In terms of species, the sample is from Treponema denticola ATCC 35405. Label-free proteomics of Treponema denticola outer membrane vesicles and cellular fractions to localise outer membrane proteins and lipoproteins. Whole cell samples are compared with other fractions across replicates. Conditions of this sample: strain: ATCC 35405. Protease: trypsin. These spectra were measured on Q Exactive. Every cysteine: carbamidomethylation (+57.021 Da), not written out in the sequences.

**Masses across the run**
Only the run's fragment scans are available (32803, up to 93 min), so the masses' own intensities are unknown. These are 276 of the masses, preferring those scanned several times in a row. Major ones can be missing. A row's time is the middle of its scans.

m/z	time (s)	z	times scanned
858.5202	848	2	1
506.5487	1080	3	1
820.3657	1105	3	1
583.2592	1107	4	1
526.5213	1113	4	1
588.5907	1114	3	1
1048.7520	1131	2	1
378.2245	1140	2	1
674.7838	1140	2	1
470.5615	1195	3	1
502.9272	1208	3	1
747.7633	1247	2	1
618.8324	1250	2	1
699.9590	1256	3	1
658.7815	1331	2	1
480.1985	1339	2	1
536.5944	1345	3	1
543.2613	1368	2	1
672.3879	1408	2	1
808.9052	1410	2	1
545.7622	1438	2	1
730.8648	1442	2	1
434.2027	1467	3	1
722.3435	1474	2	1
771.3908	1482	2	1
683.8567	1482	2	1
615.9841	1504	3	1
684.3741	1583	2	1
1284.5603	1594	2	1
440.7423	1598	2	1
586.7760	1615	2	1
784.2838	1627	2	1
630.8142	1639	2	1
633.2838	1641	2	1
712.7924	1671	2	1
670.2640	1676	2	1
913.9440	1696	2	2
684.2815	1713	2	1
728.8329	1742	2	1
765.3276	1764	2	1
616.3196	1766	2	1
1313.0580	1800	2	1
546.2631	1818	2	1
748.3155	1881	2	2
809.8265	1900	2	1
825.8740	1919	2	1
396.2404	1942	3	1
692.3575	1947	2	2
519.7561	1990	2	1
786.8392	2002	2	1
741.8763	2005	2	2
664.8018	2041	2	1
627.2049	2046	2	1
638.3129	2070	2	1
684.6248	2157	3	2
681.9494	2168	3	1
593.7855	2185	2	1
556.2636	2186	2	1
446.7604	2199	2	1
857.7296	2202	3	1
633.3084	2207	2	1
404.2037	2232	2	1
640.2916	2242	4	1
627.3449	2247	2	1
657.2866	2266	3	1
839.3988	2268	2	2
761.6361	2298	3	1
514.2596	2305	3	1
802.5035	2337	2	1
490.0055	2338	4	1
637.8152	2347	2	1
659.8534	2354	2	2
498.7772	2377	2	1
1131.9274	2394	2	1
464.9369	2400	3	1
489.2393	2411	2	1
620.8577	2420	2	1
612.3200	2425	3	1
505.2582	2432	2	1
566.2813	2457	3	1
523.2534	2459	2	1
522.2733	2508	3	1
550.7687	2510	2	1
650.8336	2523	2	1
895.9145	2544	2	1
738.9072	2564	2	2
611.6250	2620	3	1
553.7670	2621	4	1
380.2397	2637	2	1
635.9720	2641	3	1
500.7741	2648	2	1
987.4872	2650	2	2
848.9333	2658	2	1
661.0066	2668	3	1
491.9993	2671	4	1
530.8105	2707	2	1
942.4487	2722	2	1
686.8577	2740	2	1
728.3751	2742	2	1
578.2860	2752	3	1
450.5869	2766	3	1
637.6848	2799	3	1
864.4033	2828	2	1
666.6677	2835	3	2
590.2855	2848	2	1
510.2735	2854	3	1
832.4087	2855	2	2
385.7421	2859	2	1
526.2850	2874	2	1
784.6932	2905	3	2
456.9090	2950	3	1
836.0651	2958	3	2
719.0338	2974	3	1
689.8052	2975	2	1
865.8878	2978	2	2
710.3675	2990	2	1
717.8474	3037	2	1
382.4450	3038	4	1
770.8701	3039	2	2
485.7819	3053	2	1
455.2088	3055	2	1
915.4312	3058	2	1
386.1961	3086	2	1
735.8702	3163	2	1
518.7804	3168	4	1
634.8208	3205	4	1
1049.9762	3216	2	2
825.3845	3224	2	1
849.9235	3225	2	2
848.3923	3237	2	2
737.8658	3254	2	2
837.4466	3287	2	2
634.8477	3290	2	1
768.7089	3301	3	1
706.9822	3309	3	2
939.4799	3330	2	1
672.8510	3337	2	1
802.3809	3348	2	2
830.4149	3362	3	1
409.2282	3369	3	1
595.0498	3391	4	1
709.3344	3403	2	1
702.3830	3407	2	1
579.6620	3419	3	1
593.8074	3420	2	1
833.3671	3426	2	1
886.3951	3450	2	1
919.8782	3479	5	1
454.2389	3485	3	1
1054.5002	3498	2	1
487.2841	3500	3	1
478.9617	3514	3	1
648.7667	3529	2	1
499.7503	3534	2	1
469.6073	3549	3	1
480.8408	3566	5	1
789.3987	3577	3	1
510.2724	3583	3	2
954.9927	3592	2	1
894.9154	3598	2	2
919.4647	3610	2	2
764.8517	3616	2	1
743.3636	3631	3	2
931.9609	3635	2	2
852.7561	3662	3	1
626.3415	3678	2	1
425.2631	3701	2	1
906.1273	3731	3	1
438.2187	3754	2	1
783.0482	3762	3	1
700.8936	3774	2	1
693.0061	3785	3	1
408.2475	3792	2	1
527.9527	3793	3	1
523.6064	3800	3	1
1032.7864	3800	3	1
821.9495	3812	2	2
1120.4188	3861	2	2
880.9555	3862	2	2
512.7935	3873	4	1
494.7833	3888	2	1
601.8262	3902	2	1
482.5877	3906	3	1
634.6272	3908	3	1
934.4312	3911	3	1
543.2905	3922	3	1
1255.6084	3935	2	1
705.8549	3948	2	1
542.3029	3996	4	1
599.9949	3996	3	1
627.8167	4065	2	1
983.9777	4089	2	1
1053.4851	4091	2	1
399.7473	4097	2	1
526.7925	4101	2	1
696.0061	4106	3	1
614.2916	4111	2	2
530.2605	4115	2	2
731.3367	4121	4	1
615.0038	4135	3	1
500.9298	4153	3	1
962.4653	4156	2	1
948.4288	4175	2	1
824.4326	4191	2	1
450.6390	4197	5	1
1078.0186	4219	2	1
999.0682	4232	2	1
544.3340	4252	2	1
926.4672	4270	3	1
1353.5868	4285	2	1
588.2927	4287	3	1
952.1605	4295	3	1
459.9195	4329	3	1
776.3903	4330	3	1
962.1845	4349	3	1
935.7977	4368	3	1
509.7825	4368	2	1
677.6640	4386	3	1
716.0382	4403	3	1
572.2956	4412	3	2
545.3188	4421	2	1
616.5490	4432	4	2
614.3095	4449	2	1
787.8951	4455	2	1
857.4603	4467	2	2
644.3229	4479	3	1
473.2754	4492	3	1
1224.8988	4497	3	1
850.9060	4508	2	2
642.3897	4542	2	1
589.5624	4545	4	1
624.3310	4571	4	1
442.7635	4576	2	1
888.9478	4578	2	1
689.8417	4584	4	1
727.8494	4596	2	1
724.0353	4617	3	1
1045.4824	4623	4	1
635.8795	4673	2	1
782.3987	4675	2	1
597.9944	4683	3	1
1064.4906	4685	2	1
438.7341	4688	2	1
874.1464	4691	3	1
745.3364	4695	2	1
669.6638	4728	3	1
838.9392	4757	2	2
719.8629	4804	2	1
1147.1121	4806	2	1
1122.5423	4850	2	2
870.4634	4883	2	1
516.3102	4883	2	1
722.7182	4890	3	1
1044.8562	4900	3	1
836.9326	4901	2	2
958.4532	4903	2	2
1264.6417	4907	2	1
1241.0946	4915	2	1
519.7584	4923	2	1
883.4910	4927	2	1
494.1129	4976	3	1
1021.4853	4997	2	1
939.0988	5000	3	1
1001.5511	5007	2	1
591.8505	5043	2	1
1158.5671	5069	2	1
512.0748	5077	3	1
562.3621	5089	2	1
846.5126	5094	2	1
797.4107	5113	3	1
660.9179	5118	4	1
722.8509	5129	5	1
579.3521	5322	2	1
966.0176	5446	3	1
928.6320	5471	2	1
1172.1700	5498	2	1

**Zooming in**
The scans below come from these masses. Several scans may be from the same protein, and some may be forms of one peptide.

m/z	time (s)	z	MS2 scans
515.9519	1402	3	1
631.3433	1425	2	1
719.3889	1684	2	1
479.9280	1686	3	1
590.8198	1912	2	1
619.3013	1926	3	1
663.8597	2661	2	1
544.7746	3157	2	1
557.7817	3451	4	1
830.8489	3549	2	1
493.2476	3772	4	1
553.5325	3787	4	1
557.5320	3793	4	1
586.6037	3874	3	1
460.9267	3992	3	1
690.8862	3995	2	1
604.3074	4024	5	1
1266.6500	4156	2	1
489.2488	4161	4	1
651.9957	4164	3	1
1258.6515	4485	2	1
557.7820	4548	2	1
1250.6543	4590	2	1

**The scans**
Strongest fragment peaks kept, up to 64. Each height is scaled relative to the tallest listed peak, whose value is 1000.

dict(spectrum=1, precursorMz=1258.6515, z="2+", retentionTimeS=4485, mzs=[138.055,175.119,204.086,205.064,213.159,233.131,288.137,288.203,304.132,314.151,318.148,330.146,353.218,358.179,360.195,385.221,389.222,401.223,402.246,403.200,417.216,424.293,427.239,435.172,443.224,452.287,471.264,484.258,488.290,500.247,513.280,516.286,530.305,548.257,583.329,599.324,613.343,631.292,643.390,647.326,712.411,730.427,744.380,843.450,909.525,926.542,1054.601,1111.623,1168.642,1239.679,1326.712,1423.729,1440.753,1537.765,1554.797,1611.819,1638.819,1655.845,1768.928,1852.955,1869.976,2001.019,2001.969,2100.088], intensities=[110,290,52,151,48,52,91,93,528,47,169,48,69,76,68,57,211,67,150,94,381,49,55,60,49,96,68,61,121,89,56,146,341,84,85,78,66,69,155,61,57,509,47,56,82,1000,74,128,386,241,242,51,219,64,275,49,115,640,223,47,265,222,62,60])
Labelled peaks: {"175.119": "y1", "288.203": "y2", "402.246": "y3", "530.305": "y4", "643.390": "y5", "730.427": "y6", "926.542": "y8", "1054.601": "y9", "1111.623": "y10", "1168.642": "y11", "1239.679": "y12", "1326.712": "y13", "1440.753": "y14", "1554.797": "y15", "1655.845": "y16", "1768.928": "y17", "1869.976": "y18", "2001.019": "y19", "2100.088": "y20", "304.132": "b3", "417.216": "b4", "516.286": "b5", "647.326": "b6", "385.221": "y3-NH3", "513.280": "y4-NH3", "712.411": "y6-H2O", "1423.729": "y14-NH3", "1537.765": "y15-NH3", "1638.819": "y16-NH3", "1852.955": "y18-NH3", "353.218": "b4-CH4SO", "452.287": "b5-CH4SO", "583.329": "b6-CH4SO", "843.450": "b8-H2O", "389.222": "a4", "488.290": "a5", "205.064": "internal-GM[+15.9949]", "213.159": "internal-IV", "318.148": "internal-GM[+15.9949]I", "360.195": "internal-M[+15.9949]IV", "443.224": "internal-ITNN"}
Call: VGM[+15.9949]IVMTITNNSAGGQPVSIQNIR 0.99
From: Tryptophanase (tnaA, Q73R41)

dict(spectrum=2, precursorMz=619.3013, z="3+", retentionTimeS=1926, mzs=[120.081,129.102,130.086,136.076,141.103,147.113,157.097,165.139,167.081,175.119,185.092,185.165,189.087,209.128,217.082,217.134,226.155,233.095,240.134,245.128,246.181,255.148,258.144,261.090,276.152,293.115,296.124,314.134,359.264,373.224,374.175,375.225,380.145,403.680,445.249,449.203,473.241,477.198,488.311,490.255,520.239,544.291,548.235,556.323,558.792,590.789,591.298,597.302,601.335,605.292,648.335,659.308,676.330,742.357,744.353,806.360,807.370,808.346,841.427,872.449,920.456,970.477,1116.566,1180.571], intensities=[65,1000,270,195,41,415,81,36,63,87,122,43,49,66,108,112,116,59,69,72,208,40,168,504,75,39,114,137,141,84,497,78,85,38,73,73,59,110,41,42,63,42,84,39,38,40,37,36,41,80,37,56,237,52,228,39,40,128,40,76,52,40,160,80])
Labelled peaks: {"147.113": "y1", "276.152": "y2", "375.225": "y3", "490.255": "y4", "808.346": "y7", "1180.571": "y10", "590.789": "y10++", "226.155": "b2", "157.097": "b3++", "605.292": "b5", "676.330": "b6", "920.456": "b8", "129.102": "y1-H2O", "130.086": "y1-NH3", "258.144": "y2-H2O", "744.353": "y7-CH4SO", "872.449": "y8-CH4SO", "1116.566": "y10-CH4SO", "558.792": "y10-CH4SO++", "807.370": "y14-NH3++", "209.128": "b2-NH3", "659.308": "b6-NH3", "544.291": "b10-H2O++", "648.335": "a6", "296.124": "internal-PSE-H2O", "314.134": "internal-PSE", "373.224": "internal-PFK", "380.145": "internal-SEY", "477.198": "internal-PSEY", "548.235": "internal-PSEYA", "120.081": "F immonium", "136.076": "Y immonium"}
Call: KPSEYAPFKGNM[+15.9949]DVEK 0.99
From: Tryptophanase (tnaA, Q73R41)

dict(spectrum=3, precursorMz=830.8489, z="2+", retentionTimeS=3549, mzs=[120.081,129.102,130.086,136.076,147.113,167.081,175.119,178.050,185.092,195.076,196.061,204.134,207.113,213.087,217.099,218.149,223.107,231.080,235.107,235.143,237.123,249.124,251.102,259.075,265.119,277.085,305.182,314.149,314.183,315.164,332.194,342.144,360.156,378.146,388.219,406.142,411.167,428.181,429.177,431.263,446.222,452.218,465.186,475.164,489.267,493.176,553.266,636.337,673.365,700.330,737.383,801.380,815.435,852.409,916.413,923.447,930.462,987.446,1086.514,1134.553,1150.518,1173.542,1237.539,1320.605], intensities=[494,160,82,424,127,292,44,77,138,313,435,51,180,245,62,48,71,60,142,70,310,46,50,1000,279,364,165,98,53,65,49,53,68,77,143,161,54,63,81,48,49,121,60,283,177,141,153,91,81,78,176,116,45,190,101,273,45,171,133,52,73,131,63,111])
Labelled peaks: {"147.113": "y1", "218.149": "y2", "305.182": "y3", "452.218": "y4", "553.266": "y5", "700.330": "y6", "801.380": "y7", "916.413": "y8", "987.446": "y9", "1150.518": "y10", "1237.539": "y11", "277.085": "b2", "129.102": "y1-H2O", "130.086": "y1-NH3", "388.219": "y4-CH4SO", "489.267": "y5-CH4SO", "636.337": "y6-CH4SO", "737.383": "y7-CH4SO", "852.409": "y8-CH4SO", "923.447": "y9-CH4SO", "1086.514": "y10-CH4SO", "1173.542": "y11-CH4SO", "1320.605": "y12-CH4SO", "213.087": "b2-CH4SO", "259.075": "b2-H2O", "360.156": "b3-CH4SO", "406.142": "b3-H2O", "493.176": "b4-H2O", "207.113": "internal-FS-CO", "217.099": "internal-FS-H2O", "223.107": "internal-SY-CO", "235.107": "internal-FS", "249.124": "internal-TF", "251.102": "internal-SY", "120.081": "F immonium", "136.076": "Y immonium"}
Call: EM[+15.9949]FSYADTFTM[+15.9949]SAK 0.99
From: Tryptophanase (tnaA, Q73R41)

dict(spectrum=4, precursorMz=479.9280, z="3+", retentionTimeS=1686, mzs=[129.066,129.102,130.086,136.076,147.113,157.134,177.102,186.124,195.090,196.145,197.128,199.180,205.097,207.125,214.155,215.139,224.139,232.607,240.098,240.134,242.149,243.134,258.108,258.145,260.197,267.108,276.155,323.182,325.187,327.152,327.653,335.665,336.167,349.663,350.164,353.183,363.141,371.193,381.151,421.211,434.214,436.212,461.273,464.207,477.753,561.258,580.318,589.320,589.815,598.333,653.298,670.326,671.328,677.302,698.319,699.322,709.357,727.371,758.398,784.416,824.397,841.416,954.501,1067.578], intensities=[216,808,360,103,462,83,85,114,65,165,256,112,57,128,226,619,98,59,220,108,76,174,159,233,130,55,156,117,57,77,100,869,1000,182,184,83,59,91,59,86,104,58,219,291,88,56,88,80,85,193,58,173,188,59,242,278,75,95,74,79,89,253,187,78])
Labelled peaks: {"147.113": "y1", "276.155": "y2", "461.273": "y4", "598.333": "y5", "727.371": "y6", "841.416": "y7", "421.211": "y7++", "954.501": "y8", "477.753": "y8++", "1067.578": "y9", "243.134": "b2", "371.193": "b3", "129.102": "y1-H2O", "130.086": "y1-NH3", "258.145": "y2-H2O", "580.318": "y5-H2O", "709.357": "y6-H2O", "824.397": "y7-NH3", "589.320": "y10-H2O++", "589.815": "y10-NH3++", "353.183": "b3-H2O", "215.139": "a2", "323.182": "internal-HGK", "363.141": "internal-NEH-H2O", "381.151": "internal-NEH"}
Call: LEQLINEHGKEK 0.99
From: Tryptophanase (tnaA, Q73R41)

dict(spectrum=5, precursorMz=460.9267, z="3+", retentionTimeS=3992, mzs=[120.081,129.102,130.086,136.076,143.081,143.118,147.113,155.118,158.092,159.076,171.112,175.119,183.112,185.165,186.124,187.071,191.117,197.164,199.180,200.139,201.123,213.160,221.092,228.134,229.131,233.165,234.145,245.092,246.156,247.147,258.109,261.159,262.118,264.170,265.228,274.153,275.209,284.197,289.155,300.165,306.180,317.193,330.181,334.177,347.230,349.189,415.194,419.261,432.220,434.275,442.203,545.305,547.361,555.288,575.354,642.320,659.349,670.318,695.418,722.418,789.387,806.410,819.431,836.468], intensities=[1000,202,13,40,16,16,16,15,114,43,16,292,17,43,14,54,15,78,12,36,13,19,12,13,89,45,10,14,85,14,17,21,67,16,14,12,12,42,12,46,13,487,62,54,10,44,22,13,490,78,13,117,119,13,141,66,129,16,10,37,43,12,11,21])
Labelled peaks: {"175.119": "y1", "246.156": "y2", "317.193": "y3", "432.220": "y4", "545.305": "y5", "659.349": "y6", "330.181": "y6++", "806.410": "y7", "349.189": "b3", "575.354": "b5", "722.418": "b6", "836.468": "b7", "158.092": "y1-NH3", "229.131": "y2-NH3", "300.165": "y3-NH3", "415.194": "y4-NH3", "642.320": "y6-NH3", "789.387": "y7-NH3", "274.153": "b2-H2O", "819.431": "b7-NH3", "264.170": "a2", "547.361": "a5", "143.081": "internal-AA", "143.118": "internal-GI-CO", "159.076": "internal-DA-CO", "171.112": "internal-GI", "187.071": "internal-DA", "200.139": "internal-NI-CO", "221.092": "internal-YG", "228.134": "internal-NI", "233.165": "internal-LF-CO", "258.109": "internal-DAA", "261.159": "internal-LF", "262.118": "internal-FN", "284.197": "internal-GIL", "334.177": "internal-YGI", "120.081": "F immonium", "136.076": "Y immonium"}
Call: KYGILFNIDAAR 0.99
From: Tryptophanase (tnaA, Q73R41)

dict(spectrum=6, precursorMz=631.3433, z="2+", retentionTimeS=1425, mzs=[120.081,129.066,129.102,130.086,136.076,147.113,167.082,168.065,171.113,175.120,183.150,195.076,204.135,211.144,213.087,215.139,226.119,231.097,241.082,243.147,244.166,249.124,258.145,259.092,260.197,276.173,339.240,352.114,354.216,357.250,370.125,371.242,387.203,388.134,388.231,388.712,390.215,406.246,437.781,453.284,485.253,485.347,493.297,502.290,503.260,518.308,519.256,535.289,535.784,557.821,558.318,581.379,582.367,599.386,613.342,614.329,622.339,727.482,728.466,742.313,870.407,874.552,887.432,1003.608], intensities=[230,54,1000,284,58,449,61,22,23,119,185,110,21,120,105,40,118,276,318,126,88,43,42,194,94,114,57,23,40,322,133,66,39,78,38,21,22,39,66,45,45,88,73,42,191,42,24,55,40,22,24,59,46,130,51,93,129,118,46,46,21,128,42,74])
Labelled peaks: {"147.113": "y1", "260.197": "y2", "357.250": "y3", "485.347": "y4", "599.386": "y5", "727.482": "y6", "874.552": "y7", "437.781": "y7++", "1003.608": "y8", "259.092": "b2", "388.134": "b3", "129.102": "y1-H2O", "130.086": "y1-NH3", "339.240": "y3-H2O", "582.367": "y5-NH3", "493.297": "y8-H2O++", "557.821": "y9-H2O++", "558.318": "y9-NH3++", "241.082": "b2-H2O", "370.125": "b3-H2O", "887.432": "b7-H2O", "231.097": "a2", "622.339": "precursor-H2O++", "183.150": "internal-PI-CO", "211.144": "internal-PI", "243.147": "internal-KN", "276.173": "internal-FK", "371.242": "internal-KNK", "390.215": "internal-FKN", "453.284": "internal-NKPI", "518.308": "internal-FKNK", "519.256": "internal-EFKN", "120.081": "F immonium"}
Call: EEEFKNKPIK 0.99
From: Tryptophanase (tnaA, Q73R41)

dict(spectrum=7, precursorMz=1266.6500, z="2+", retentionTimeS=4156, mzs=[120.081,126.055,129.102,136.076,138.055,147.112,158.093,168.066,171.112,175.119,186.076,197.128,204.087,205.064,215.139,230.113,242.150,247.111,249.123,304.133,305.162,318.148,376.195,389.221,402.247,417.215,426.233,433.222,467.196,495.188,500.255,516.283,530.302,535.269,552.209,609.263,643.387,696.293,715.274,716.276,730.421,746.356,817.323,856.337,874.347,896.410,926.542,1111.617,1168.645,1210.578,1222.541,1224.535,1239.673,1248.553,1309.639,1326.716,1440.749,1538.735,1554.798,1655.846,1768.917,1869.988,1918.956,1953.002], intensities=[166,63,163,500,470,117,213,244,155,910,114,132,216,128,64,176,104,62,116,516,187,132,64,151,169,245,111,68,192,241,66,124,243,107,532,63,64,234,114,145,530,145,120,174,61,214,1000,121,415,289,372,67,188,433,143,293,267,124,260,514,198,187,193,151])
Relative to scan 1, the neutral mass is about 16.00 Da heavier. Recurring here: scan 1's y11, y12, y13, y14, y15, y16, y17 and y18.
Labelled peaks: {"175.119": "y1", "402.247": "y3", "530.302": "y4", "643.387": "y5", "730.421": "y6", "926.542": "y8", "1111.617": "y10", "1168.645": "y11", "1239.673": "y12", "1326.716": "y13", "1440.749": "y14", "1554.798": "y15", "1655.846": "y16", "1768.917": "y17", "1869.988": "y18", "304.133": "b3", "417.215": "b4", "516.283": "b5", "158.093": "y1-NH3", "1953.002": "y19-CH4SO", "746.356": "b7-H2O", "129.102": "a2", "389.221": "a4", "197.128": "internal-PV", "205.064": "internal-GM[+15.9949]", "215.139": "internal-TI", "242.150": "internal-IQ", "247.111": "internal-VM[+15.9949]", "318.148": "internal-GM[+15.9949]I"}
Call: VGM[+15.9949]IVM[+15.9949]TITNNSAGGQPVSIQNIR 0.99
From: Tryptophanase (tnaA, Q73R41)

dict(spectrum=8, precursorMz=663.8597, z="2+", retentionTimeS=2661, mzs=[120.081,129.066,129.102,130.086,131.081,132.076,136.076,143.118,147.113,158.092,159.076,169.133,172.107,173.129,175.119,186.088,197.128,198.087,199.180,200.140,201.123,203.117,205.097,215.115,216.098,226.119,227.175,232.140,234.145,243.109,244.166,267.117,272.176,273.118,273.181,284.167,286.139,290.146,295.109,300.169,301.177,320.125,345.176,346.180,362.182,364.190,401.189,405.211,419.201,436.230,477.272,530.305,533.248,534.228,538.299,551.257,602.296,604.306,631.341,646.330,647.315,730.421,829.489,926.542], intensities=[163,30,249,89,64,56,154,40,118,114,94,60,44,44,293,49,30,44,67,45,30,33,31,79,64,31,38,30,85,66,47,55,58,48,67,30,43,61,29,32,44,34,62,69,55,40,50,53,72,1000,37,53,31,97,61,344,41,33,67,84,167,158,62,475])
Compared with scan 1, the neutral mass is about 1189.58 Da lighter. Shared peaks include that scan's y1, y4, y6 and y8.
Labelled peaks: {"175.119": "y1", "530.305": "y4", "730.421": "y6", "829.489": "y7", "926.542": "y8", "159.076": "b2", "216.098": "b3", "273.118": "b4", "158.092": "y1-NH3", "198.087": "b3-H2O", "131.081": "a2", "186.088": "internal-AGG", "243.109": "internal-GGQ"}
Call: SAGGQPVSIQNIR 0.99
From: Tryptophanase (tnaA, Q73R41)

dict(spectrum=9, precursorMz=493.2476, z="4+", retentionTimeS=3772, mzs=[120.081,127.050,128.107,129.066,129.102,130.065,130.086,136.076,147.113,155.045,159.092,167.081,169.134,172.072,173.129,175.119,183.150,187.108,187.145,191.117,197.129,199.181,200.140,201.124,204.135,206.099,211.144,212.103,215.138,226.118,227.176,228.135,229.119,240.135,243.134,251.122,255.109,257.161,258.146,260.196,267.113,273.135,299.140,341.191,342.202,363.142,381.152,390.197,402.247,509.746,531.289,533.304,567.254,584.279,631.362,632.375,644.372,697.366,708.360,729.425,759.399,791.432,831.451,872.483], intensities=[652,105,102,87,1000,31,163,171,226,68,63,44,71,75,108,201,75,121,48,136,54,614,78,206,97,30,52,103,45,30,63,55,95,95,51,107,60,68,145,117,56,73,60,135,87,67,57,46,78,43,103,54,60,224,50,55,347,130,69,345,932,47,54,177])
Labelled peaks: {"147.113": "y1", "204.135": "y2", "341.191": "y3", "584.279": "y5", "697.366": "y6", "172.072": "b2", "129.102": "y1-H2O", "130.086": "y1-NH3", "187.108": "y2-NH3", "567.254": "y5-NH3", "155.045": "b2-NH3", "255.109": "b3-CH4SO"}
Call: GNM[+15.9949]DVEKLEQLINEHGK 0.90
From: Tryptophanase (tnaA, Q73R41)
Apparently also in the isolation window: IIDLENIR (2+), giving y1 175.119, b2 227.176, b3 342.202, y3 402.247, y4 531.289, y5 644.372, y6 759.399, y7 872.483

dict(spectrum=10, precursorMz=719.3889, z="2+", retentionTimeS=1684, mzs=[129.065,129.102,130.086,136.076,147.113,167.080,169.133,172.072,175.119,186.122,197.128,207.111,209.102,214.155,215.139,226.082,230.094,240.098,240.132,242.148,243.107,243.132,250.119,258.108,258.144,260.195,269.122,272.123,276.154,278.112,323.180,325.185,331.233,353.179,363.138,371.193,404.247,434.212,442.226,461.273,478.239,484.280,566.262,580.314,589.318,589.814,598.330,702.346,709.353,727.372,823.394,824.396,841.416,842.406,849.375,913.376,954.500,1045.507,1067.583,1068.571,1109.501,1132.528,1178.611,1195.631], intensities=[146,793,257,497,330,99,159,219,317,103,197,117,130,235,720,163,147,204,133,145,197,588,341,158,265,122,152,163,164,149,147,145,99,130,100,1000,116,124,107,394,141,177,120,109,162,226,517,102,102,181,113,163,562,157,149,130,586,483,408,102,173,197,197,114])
Same neutral mass as scan 4, in a different charge state and at about the same time. The peaks in common include scan 4's y1, y2, y4, y5, y6, y7, y8 and y9.
Labelled peaks: {"147.113": "y1", "276.154": "y2", "404.247": "y3", "461.273": "y4", "598.330": "y5", "727.372": "y6", "841.416": "y7", "954.500": "y8", "1067.583": "y9", "1195.631": "y10", "243.132": "b2", "371.193": "b3", "484.280": "b4", "129.102": "y1-H2O", "130.086": "y1-NH3", "258.144": "y2-H2O", "580.314": "y5-H2O", "709.353": "y6-H2O", "823.394": "y7-H2O", "824.396": "y7-NH3", "1178.611": "y10-NH3", "589.318": "y10-H2O++", "589.814": "y10-NH3++", "353.179": "b3-H2O", "215.139": "a2", "186.122": "internal-GK", "214.155": "internal-QL-CO", "240.098": "internal-EQ-H2O", "242.148": "internal-QL", "258.108": "internal-EQ", "323.180": "internal-HGK"}
Call: LEQLINEHGKEK 0.99
From: Tryptophanase (tnaA, Q73R41)

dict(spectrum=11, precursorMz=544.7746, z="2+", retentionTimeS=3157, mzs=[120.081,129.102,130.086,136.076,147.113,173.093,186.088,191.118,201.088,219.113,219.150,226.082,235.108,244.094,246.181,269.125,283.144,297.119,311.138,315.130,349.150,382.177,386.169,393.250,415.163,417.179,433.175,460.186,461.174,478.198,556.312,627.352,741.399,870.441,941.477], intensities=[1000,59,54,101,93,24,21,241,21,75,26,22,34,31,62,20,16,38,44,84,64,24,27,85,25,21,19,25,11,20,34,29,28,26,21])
Labelled peaks: {"147.113": "y1", "246.181": "y2", "393.250": "y3", "556.312": "y4", "627.352": "y5", "741.399": "y6", "870.441": "y7", "941.477": "y8", "219.113": "b2", "129.102": "y1-H2O", "130.086": "y1-NH3", "191.118": "a2", "173.093": "internal-AE-CO", "186.088": "internal-NA", "201.088": "internal-AE", "226.082": "internal-EN-H2O", "235.108": "internal-AY", "244.094": "internal-EN", "283.144": "internal-YF-CO", "297.119": "internal-AEN-H2O", "311.138": "internal-YF", "315.130": "internal-AEN", "349.150": "internal-NAY", "382.177": "internal-AYF", "386.169": "internal-AENA", "120.081": "F immonium", "136.076": "Y immonium"}
Call: FAENAYFVK 0.99
From: Tryptophanase (tnaA, Q73R41)

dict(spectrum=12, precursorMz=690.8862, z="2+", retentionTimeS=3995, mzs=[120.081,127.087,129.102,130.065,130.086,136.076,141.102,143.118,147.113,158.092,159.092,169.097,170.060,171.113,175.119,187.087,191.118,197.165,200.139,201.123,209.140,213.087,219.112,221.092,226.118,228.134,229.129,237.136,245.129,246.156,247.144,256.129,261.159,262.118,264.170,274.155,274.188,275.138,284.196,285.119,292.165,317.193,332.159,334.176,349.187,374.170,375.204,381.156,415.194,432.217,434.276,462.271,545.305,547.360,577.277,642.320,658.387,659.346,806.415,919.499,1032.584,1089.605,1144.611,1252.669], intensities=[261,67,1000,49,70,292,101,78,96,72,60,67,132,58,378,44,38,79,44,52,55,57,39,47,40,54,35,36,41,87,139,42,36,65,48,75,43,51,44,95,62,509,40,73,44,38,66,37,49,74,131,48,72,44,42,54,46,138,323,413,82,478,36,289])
The same neutral mass as scan 5, in a different charge state and at about the same time. Shared peaks include that scan's b3, y1, y2, y3, y4, y5, y6 and y7.
Labelled peaks: {"175.119": "y1", "246.156": "y2", "317.193": "y3", "432.217": "y4", "545.305": "y5", "659.346": "y6", "806.415": "y7", "919.499": "y8", "1032.584": "y9", "1089.605": "y10", "1252.669": "y11", "292.165": "b2", "349.187": "b3", "462.271": "b4", "158.092": "y1-NH3", "229.129": "y2-NH3", "415.194": "y4-NH3", "642.320": "y6-NH3", "274.155": "b2-H2O", "275.138": "b2-NH3", "332.159": "b3-NH3", "264.170": "a2", "434.276": "a4", "143.118": "internal-GI-CO", "171.113": "internal-GI", "200.139": "internal-NI-CO", "221.092": "internal-YG", "228.134": "internal-NI", "261.159": "internal-LF", "262.118": "internal-FN", "284.196": "internal-GIL", "334.176": "internal-YGI", "375.204": "internal-LFN", "120.081": "F immonium", "136.076": "Y immonium"}
Call: KYGILFNIDAAR 0.99
From: Tryptophanase (tnaA, Q73R41)

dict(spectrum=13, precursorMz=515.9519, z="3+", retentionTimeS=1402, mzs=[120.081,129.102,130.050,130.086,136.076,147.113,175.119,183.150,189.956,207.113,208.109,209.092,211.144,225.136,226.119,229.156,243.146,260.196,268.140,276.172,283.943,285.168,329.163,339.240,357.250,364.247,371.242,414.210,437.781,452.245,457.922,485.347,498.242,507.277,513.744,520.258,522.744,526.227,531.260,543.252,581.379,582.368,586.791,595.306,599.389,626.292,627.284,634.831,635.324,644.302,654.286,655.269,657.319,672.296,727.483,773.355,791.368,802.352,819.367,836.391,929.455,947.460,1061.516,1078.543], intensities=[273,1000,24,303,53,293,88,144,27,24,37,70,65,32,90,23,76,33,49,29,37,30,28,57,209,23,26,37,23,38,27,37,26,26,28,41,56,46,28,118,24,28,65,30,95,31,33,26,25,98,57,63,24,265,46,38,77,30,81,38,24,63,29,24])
Relative to scan 6, this peptide measures about 284.16 Da heavier. The peaks in common include scan 6's y1, y2, y3, y4, y5, y6 and y7++. Moved by the same mass: scan 6's b2 to 543.252 (b4 here), b3 to 672.296 (b5 here).
Labelled peaks: {"147.113": "y1", "260.196": "y2", "357.250": "y3", "485.347": "y4", "599.389": "y5", "727.483": "y6", "364.247": "y6++", "437.781": "y7++", "285.168": "b2", "414.210": "b3", "543.252": "b4", "672.296": "b5", "819.367": "b6", "947.460": "b7", "1061.516": "b8", "531.260": "b8++", "595.306": "b9++", "129.102": "y1-H2O", "130.086": "y1-NH3", "339.240": "y3-H2O", "582.368": "y5-NH3", "268.140": "b2-NH3", "526.227": "b4-NH3", "654.286": "b5-H2O", "655.269": "b5-NH3", "929.455": "b7-H2O", "522.744": "b8-NH3++", "586.791": "b9-NH3++", "634.831": "b10-H2O++", "635.324": "b10-NH3++", "644.302": "a5", "791.368": "a6", "183.150": "internal-PI-CO", "211.144": "internal-PI", "243.146": "internal-KN", "276.172": "internal-FK", "371.242": "internal-KNK", "120.081": "F immonium"}
Call: QREEEFKNKPIK 0.99
From: Tryptophanase (tnaA, Q73R41)

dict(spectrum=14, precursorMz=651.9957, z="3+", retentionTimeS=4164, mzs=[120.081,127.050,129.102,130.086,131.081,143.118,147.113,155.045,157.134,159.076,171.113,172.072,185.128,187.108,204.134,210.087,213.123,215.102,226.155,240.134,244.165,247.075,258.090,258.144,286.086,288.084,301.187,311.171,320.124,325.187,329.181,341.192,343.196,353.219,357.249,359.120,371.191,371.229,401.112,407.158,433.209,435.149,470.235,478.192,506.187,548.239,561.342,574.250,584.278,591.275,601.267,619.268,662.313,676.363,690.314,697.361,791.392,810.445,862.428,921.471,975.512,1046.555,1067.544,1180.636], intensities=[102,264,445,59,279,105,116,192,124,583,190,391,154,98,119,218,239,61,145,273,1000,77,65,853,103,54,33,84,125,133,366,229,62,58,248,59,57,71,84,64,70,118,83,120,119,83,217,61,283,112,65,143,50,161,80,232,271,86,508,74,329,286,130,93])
Relative to scan 9, the neutral mass is about 16.00 Da lighter. Shared peaks include scan 9's b2, y1, y2, y3, y5 and y6.
Labelled peaks: {"147.113": "y1", "204.134": "y2", "341.192": "y3", "470.235": "y4", "584.278": "y5", "697.361": "y6", "810.445": "y7", "1067.544": "y9", "1180.636": "y10", "172.072": "b2", "129.102": "y1-H2O", "130.086": "y1-NH3", "187.108": "y2-NH3", "921.471": "y8-NH3", "155.045": "b2-NH3", "286.086": "b3-NH3", "401.112": "b4-NH3", "353.219": "internal-EKL-H2O", "371.191": "internal-LEQ", "371.229": "internal-EKL"}
Call: GNMDVEKLEQLINEHGK 0.99
From: Tryptophanase (tnaA, Q73R41)
Apparently also in the isolation window: SAVALADDGFLPK (2+), giving b2 159.076, y2 244.165, b3 258.144, b4 329.181, y3 357.249, y5 561.342, y6 676.363, y7 791.392, y8 862.428, y9 975.512, y10 1046.555

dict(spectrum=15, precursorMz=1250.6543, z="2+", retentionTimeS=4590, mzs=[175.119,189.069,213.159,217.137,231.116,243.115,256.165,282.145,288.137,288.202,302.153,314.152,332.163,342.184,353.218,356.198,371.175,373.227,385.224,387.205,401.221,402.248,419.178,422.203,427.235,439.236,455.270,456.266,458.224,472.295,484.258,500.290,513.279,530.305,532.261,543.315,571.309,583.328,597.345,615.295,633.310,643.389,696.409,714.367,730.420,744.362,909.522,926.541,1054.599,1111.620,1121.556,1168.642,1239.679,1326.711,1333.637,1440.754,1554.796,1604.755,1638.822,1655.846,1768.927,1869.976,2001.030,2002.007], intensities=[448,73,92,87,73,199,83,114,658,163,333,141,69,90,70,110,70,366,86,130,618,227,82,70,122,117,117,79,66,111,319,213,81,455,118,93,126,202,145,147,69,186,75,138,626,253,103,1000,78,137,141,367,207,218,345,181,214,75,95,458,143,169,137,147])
Compared with scan 1, the neutral mass is about 15.99 Da lighter. The peaks in common include scan 1's y12, y13, y14, y15, y16, y17, y18 and y19. Moved by the same mass: that scan's b3 to 288.137, b4 to 401.221, b5 to 500.290.
Labelled peaks: {"175.119": "y1", "288.202": "y2", "402.248": "y3", "530.305": "y4", "643.389": "y5", "730.420": "y6", "926.541": "y8", "1054.599": "y9", "1111.620": "y10", "1168.642": "y11", "1239.679": "y12", "1326.711": "y13", "1440.754": "y14", "1554.796": "y15", "1655.846": "y16", "1768.927": "y17", "1869.976": "y18", "2001.030": "y19", "288.137": "b3", "401.221": "b4", "500.290": "b5", "513.279": "y4-NH3", "909.522": "y8-NH3", "1638.822": "y16-NH3", "714.367": "b7-H2O", "373.227": "a4", "472.295": "a5", "189.069": "internal-GM", "213.159": "internal-IV", "231.116": "internal-VM", "302.153": "internal-GMI", "314.152": "internal-VMT-H2O", "332.163": "internal-VMT"}
Call: VGMIVMTITNNSAGGQPVSIQNIR 0.99
From: Tryptophanase (tnaA, Q73R41)

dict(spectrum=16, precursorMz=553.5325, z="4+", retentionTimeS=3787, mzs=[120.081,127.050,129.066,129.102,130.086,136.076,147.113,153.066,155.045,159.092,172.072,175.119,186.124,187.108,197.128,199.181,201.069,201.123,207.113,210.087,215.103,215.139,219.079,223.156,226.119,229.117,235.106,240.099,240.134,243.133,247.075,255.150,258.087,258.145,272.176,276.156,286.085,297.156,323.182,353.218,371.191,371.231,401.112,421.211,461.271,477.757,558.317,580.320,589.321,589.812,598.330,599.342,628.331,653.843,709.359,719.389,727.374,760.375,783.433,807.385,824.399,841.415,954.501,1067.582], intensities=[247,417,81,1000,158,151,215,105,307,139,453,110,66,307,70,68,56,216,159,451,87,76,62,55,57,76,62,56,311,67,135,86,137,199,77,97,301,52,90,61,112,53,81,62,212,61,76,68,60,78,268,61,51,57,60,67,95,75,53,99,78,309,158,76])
Against scan 14, the neutral mass is about 257.14 Da heavier. Recurring here: that scan's b2 and y1. Moved by the same mass: scan 14's y2 to 461.271 (y4 here), y3 to 598.330 (y5 here), y4 to 727.374 (y6 here), y5 to 841.415 (y7 here), y6 to 954.501 (y8 here).
Labelled peaks: {"147.113": "y1", "276.156": "y2", "461.271": "y4", "598.330": "y5", "727.374": "y6", "243.133": "y6+++", "841.415": "y7", "421.211": "y7++", "954.501": "y8", "477.757": "y8++", "1067.582": "y9", "719.389": "y12++", "783.433": "y13++", "172.072": "b2", "129.102": "y1-H2O", "130.086": "y1-NH3", "258.145": "y2-H2O", "580.320": "y5-H2O", "709.359": "y6-H2O", "824.399": "y7-NH3", "589.321": "y10-H2O++", "589.812": "y10-NH3++", "653.843": "y11-H2O++", "155.045": "b2-NH3", "286.085": "b3-NH3", "401.112": "b4-NH3", "186.124": "internal-GK", "187.108": "internal-DV-CO", "201.123": "internal-VE-CO", "215.103": "internal-DV", "219.079": "internal-MD-CO", "229.117": "internal-VE", "247.075": "internal-MD", "323.182": "internal-HGK", "353.218": "internal-EKL-H2O", "371.191": "internal-LEQ", "371.231": "internal-EKL"}
Call: GNMDVEKLEQLINEHGKEK 0.99
From: Tryptophanase (tnaA, Q73R41)

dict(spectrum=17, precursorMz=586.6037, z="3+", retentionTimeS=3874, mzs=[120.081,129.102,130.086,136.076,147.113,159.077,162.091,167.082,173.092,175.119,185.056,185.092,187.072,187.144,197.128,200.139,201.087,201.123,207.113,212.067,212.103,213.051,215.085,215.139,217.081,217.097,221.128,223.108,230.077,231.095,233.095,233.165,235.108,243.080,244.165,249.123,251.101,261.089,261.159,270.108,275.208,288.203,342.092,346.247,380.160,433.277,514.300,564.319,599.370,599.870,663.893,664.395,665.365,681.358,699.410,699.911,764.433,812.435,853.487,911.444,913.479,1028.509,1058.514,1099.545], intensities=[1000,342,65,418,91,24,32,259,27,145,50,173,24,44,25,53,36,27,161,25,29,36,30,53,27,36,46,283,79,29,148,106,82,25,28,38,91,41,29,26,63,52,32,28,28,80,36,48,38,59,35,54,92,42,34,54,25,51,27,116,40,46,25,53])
Labelled peaks: {"147.113": "y1", "275.208": "y2", "346.247": "y3", "433.277": "y4", "564.319": "y5", "665.365": "y6", "812.435": "y7", "913.479": "y8", "1028.509": "y9", "1099.545": "y10", "261.089": "b2", "129.102": "y1-H2O", "130.086": "y1-NH3", "243.080": "b2-H2O", "233.095": "a2", "380.160": "a3", "159.077": "internal-SA", "187.072": "internal-AD", "200.139": "internal-AK", "207.113": "internal-FS-CO", "217.081": "internal-DT", "217.097": "internal-FS-H2O", "221.128": "internal-TF-CO", "223.108": "internal-SY-CO", "235.108": "internal-FS", "249.123": "internal-TF", "251.101": "internal-SY", "120.081": "F immonium", "136.076": "Y immonium"}
Call: EMFSYADTFTMSAKK as its M+1 isotope 0.99
From: Tryptophanase (tnaA, Q73R41)

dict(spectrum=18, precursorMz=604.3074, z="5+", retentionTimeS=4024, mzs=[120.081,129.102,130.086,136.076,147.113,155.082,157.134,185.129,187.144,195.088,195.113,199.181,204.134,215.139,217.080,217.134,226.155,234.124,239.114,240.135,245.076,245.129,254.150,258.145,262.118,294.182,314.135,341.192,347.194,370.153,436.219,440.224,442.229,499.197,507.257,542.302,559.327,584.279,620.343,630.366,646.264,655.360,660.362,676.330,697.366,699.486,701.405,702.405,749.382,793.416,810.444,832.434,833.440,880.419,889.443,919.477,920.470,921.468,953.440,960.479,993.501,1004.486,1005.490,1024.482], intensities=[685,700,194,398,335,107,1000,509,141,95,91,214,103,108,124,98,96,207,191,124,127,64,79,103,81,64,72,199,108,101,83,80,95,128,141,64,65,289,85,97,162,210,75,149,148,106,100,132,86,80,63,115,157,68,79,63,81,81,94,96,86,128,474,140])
Relative to scan 9, the neutral mass is about 1047.54 Da heavier. Shared peaks include that scan's y1, y2, y3, y5 and y6.
Labelled peaks: {"147.113": "y1", "204.134": "y2", "341.192": "y3", "584.279": "y5", "697.366": "y6", "810.444": "y7", "226.155": "b2", "442.229": "b4", "676.330": "b6", "129.102": "y1-H2O", "130.086": "y1-NH3", "793.416": "y7-NH3", "314.135": "internal-PSE", "120.081": "F immonium", "136.076": "Y immonium"}
Call: KPSEYAPFKGNM[+15.9949]DVEKLEQLINEHGK 0.90
From: Tryptophanase (tnaA, Q73R41)

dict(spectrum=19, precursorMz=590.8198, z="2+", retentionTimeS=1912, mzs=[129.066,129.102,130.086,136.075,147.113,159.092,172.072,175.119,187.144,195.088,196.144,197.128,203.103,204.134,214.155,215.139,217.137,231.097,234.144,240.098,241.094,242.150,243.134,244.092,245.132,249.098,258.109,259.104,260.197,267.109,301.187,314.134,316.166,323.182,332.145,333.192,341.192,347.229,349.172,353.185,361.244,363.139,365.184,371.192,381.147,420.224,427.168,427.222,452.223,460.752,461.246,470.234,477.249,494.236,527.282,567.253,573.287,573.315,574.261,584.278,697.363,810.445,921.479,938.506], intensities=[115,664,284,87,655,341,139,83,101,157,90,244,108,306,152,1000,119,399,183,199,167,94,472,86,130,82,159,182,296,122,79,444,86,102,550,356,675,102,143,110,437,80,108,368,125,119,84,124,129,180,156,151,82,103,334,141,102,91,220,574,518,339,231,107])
Compared with scan 4, the neutral mass is about 257.14 Da lighter. Shared peaks include that scan's b2, b3 and y1. Moved by the same mass: that scan's y4 to 204.134 (y2 here), y5 to 341.192 (y3 here), y6 to 470.234 (y4 here), y7 to 584.278 (y5 here), y8 to 697.363 (y6 here).
Labelled peaks: {"147.113": "y1", "204.134": "y2", "341.192": "y3", "470.234": "y4", "584.278": "y5", "697.363": "y6", "810.445": "y7", "938.506": "y8", "243.134": "b2", "371.192": "b3", "129.102": "y1-H2O", "130.086": "y1-NH3", "323.182": "y3-H2O", "452.223": "y4-H2O", "567.253": "y5-NH3", "921.479": "y8-NH3", "460.752": "y8-H2O++", "461.246": "y8-NH3++", "353.185": "b3-H2O", "215.139": "a2", "195.088": "internal-HG", "214.155": "internal-QL-CO", "240.098": "internal-EQ-H2O", "242.150": "internal-QL", "244.092": "internal-NE", "249.098": "internal-EH-H2O", "258.109": "internal-EQ", "267.109": "internal-EH", "494.236": "internal-INEH"}
Call: LEQLINEHGK 0.99
From: Tryptophanase (tnaA, Q73R41)

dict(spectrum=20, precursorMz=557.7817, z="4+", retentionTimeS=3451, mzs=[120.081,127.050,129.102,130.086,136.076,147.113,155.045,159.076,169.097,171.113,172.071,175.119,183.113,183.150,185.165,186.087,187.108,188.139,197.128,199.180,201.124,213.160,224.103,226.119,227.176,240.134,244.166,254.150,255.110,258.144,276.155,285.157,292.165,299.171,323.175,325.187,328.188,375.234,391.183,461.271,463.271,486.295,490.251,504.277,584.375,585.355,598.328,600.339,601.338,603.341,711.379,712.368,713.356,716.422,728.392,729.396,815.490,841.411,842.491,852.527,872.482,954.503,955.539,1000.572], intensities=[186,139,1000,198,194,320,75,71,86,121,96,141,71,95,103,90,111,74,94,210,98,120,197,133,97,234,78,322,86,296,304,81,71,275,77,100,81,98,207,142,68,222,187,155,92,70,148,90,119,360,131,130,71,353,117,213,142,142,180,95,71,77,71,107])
Labelled peaks: {"147.113": "y1", "276.155": "y2", "461.271": "y4", "598.328": "y5", "841.411": "y7", "954.503": "y8", "172.071": "b2", "129.102": "y1-H2O", "130.086": "y1-NH3", "258.144": "y2-H2O", "155.045": "b2-NH3", "255.110": "b3-CH4SO"}
Call: GNM[+15.9949]DVEKLEQLINEHGKEK as its M+1 isotope 0.90
From: Tryptophanase (tnaA, Q73R41)

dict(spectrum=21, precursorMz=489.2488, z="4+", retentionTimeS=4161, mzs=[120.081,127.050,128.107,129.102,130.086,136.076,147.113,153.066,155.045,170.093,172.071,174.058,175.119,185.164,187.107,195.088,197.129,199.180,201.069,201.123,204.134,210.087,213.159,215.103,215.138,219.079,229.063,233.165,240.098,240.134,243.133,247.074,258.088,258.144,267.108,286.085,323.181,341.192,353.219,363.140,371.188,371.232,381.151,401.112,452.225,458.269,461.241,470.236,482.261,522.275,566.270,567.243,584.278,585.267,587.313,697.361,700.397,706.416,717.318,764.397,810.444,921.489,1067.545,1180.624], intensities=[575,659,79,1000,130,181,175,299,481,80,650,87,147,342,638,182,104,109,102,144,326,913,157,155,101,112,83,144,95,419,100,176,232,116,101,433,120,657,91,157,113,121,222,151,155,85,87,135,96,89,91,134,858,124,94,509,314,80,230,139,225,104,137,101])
Same neutral mass as scan 14, at another charge and at about the same time. Recurring here: that scan's y2, y3, y4, y5, y6, y7, y9 and y10.
Labelled peaks: {"147.113": "y1", "204.134": "y2", "341.192": "y3", "470.236": "y4", "584.278": "y5", "697.361": "y6", "810.444": "y7", "1067.545": "y9", "1180.624": "y10", "172.071": "b2", "129.102": "y1-H2O", "130.086": "y1-NH3", "187.107": "y2-NH3", "323.181": "y3-H2O", "452.225": "y4-H2O", "566.270": "y5-H2O", "461.241": "y8-NH3++", "155.045": "b2-NH3", "286.085": "b3-NH3", "401.112": "b4-NH3", "195.088": "internal-HG", "215.103": "internal-DV", "215.138": "internal-LE-CO", "219.079": "internal-MD-CO", "240.134": "internal-EK-H2O", "243.133": "internal-LE", "247.074": "internal-MD", "258.144": "internal-EK", "267.108": "internal-EH", "363.140": "internal-NEH-H2O", "381.151": "internal-NEH"}
Call: GNMDVEKLEQLINEHGK 0.99
From: Tryptophanase (tnaA, Q73R41)

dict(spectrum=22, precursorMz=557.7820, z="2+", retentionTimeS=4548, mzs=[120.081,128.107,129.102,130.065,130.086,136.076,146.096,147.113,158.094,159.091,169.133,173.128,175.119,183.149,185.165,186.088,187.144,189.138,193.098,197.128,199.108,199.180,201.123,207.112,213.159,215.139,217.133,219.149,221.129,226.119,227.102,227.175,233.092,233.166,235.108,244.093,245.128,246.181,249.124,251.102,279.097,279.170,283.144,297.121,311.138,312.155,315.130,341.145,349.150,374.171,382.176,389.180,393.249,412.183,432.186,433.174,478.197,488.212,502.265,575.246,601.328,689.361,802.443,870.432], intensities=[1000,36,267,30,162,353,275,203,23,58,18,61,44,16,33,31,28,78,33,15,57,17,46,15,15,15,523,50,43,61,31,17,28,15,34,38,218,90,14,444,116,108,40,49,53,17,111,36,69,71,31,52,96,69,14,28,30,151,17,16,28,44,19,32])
Compared with scan 11, the neutral mass is about 26.01 Da heavier. Shared peaks include scan 11's y1, y2, y3 and y7. Shifted by that mass: scan 11's b2 to 245.128.
Labelled peaks: {"147.113": "y1", "246.181": "y2", "393.249": "y3", "870.432": "y7", "245.128": "b2", "374.171": "b3", "488.212": "b4", "129.102": "y1-H2O", "130.086": "y1-NH3", "146.096": "a1", "217.133": "a2", "158.094": "internal-NA-CO", "186.088": "internal-NA", "207.112": "internal-AY-CO", "235.108": "internal-AY", "244.093": "internal-EN", "283.144": "internal-YF-CO", "297.121": "internal-AEN-H2O", "311.138": "internal-YF", "315.130": "internal-AEN", "349.150": "internal-NAY", "382.176": "internal-AYF", "120.081": "F immonium", "136.076": "Y immonium"}
Call: [+26.0157]-FAENAYFVK 0.90
From: Tryptophanase (tnaA, Q73R41)

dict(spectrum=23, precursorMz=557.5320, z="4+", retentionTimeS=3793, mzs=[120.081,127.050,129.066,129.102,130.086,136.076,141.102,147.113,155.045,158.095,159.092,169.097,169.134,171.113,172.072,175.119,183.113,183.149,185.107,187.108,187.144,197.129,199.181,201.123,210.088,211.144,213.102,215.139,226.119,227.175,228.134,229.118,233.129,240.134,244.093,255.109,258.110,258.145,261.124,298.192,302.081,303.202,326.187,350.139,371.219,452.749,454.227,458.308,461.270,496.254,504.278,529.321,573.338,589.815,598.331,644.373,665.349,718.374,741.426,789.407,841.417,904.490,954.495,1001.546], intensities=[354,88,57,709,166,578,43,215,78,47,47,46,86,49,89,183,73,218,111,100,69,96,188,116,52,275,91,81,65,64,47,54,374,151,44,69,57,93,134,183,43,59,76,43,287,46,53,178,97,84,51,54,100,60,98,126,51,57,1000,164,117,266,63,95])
Against scan 16, the neutral mass is about 16.00 Da heavier. The peaks in common include that scan's b2, y1, y4, y5, y7 and y8.
Labelled peaks: {"147.113": "y1", "461.270": "y4", "598.331": "y5", "841.417": "y7", "954.495": "y8", "172.072": "b2", "129.102": "y1-H2O", "130.086": "y1-NH3", "258.145": "y2-H2O", "589.815": "y10-NH3++", "155.045": "b2-NH3", "255.109": "b3-CH4SO", "302.081": "b3-NH3"}
Call: GNM[+15.9949]DVEKLEQLINEHGKEK 0.90
From: Tryptophanase (tnaA, Q73R41)

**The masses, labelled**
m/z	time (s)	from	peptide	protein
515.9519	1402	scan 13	QREEEFKNKPIK	tnaA
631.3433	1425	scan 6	EEEFKNKPIK	tnaA
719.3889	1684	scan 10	LEQLINEHGKEK	tnaA
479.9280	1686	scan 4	LEQLINEHGKEK	tnaA
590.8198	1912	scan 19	LEQLINEHGK	tnaA
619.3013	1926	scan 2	KPSEYAPFKGNM[+15.9949]DVEK	tnaA
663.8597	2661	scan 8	SAGGQPVSIQNIR	tnaA
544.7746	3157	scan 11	FAENAYFVK	tnaA
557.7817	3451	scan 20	GNM[+15.9949]DVEKLEQLINEHGKEK as its M+1 isotope	tnaA
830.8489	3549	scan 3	EM[+15.9949]FSYADTFTM[+15.9949]SAK	tnaA
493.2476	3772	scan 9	GNM[+15.9949]DVEKLEQLINEHGK	tnaA
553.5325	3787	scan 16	GNMDVEKLEQLINEHGKEK	tnaA
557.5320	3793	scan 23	GNM[+15.9949]DVEKLEQLINEHGKEK	tnaA
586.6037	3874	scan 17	EMFSYADTFTMSAKK as its M+1 isotope	tnaA
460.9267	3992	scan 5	KYGILFNIDAAR	tnaA
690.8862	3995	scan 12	KYGILFNIDAAR	tnaA
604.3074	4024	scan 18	KPSEYAPFKGNM[+15.9949]DVEKLEQLINEHGK	tnaA
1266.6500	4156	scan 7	VGM[+15.9949]IVM[+15.9949]TITNNSAGGQPVSIQNIR	tnaA
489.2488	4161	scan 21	GNMDVEKLEQLINEHGK	tnaA
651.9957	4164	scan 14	GNMDVEKLEQLINEHGK	tnaA
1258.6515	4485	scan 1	VGM[+15.9949]IVMTITNNSAGGQPVSIQNIR	tnaA
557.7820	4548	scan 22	[+26.0157]-FAENAYFVK	tnaA
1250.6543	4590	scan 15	VGMIVMTITNNSAGGQPVSIQNIR	tnaA

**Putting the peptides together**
- Scans 1, 2, 3, 4, 5, 6, 7, 8, 9, 10, 11, 12, 13, 14, 15, 16, 17, 18, 19, 20, 21, 22 and 23: 14 peptides of Tryptophanase (tnaA, Q73R41). These scans cover residues 148-199, 207-239 and 244-258 of its 459 residues.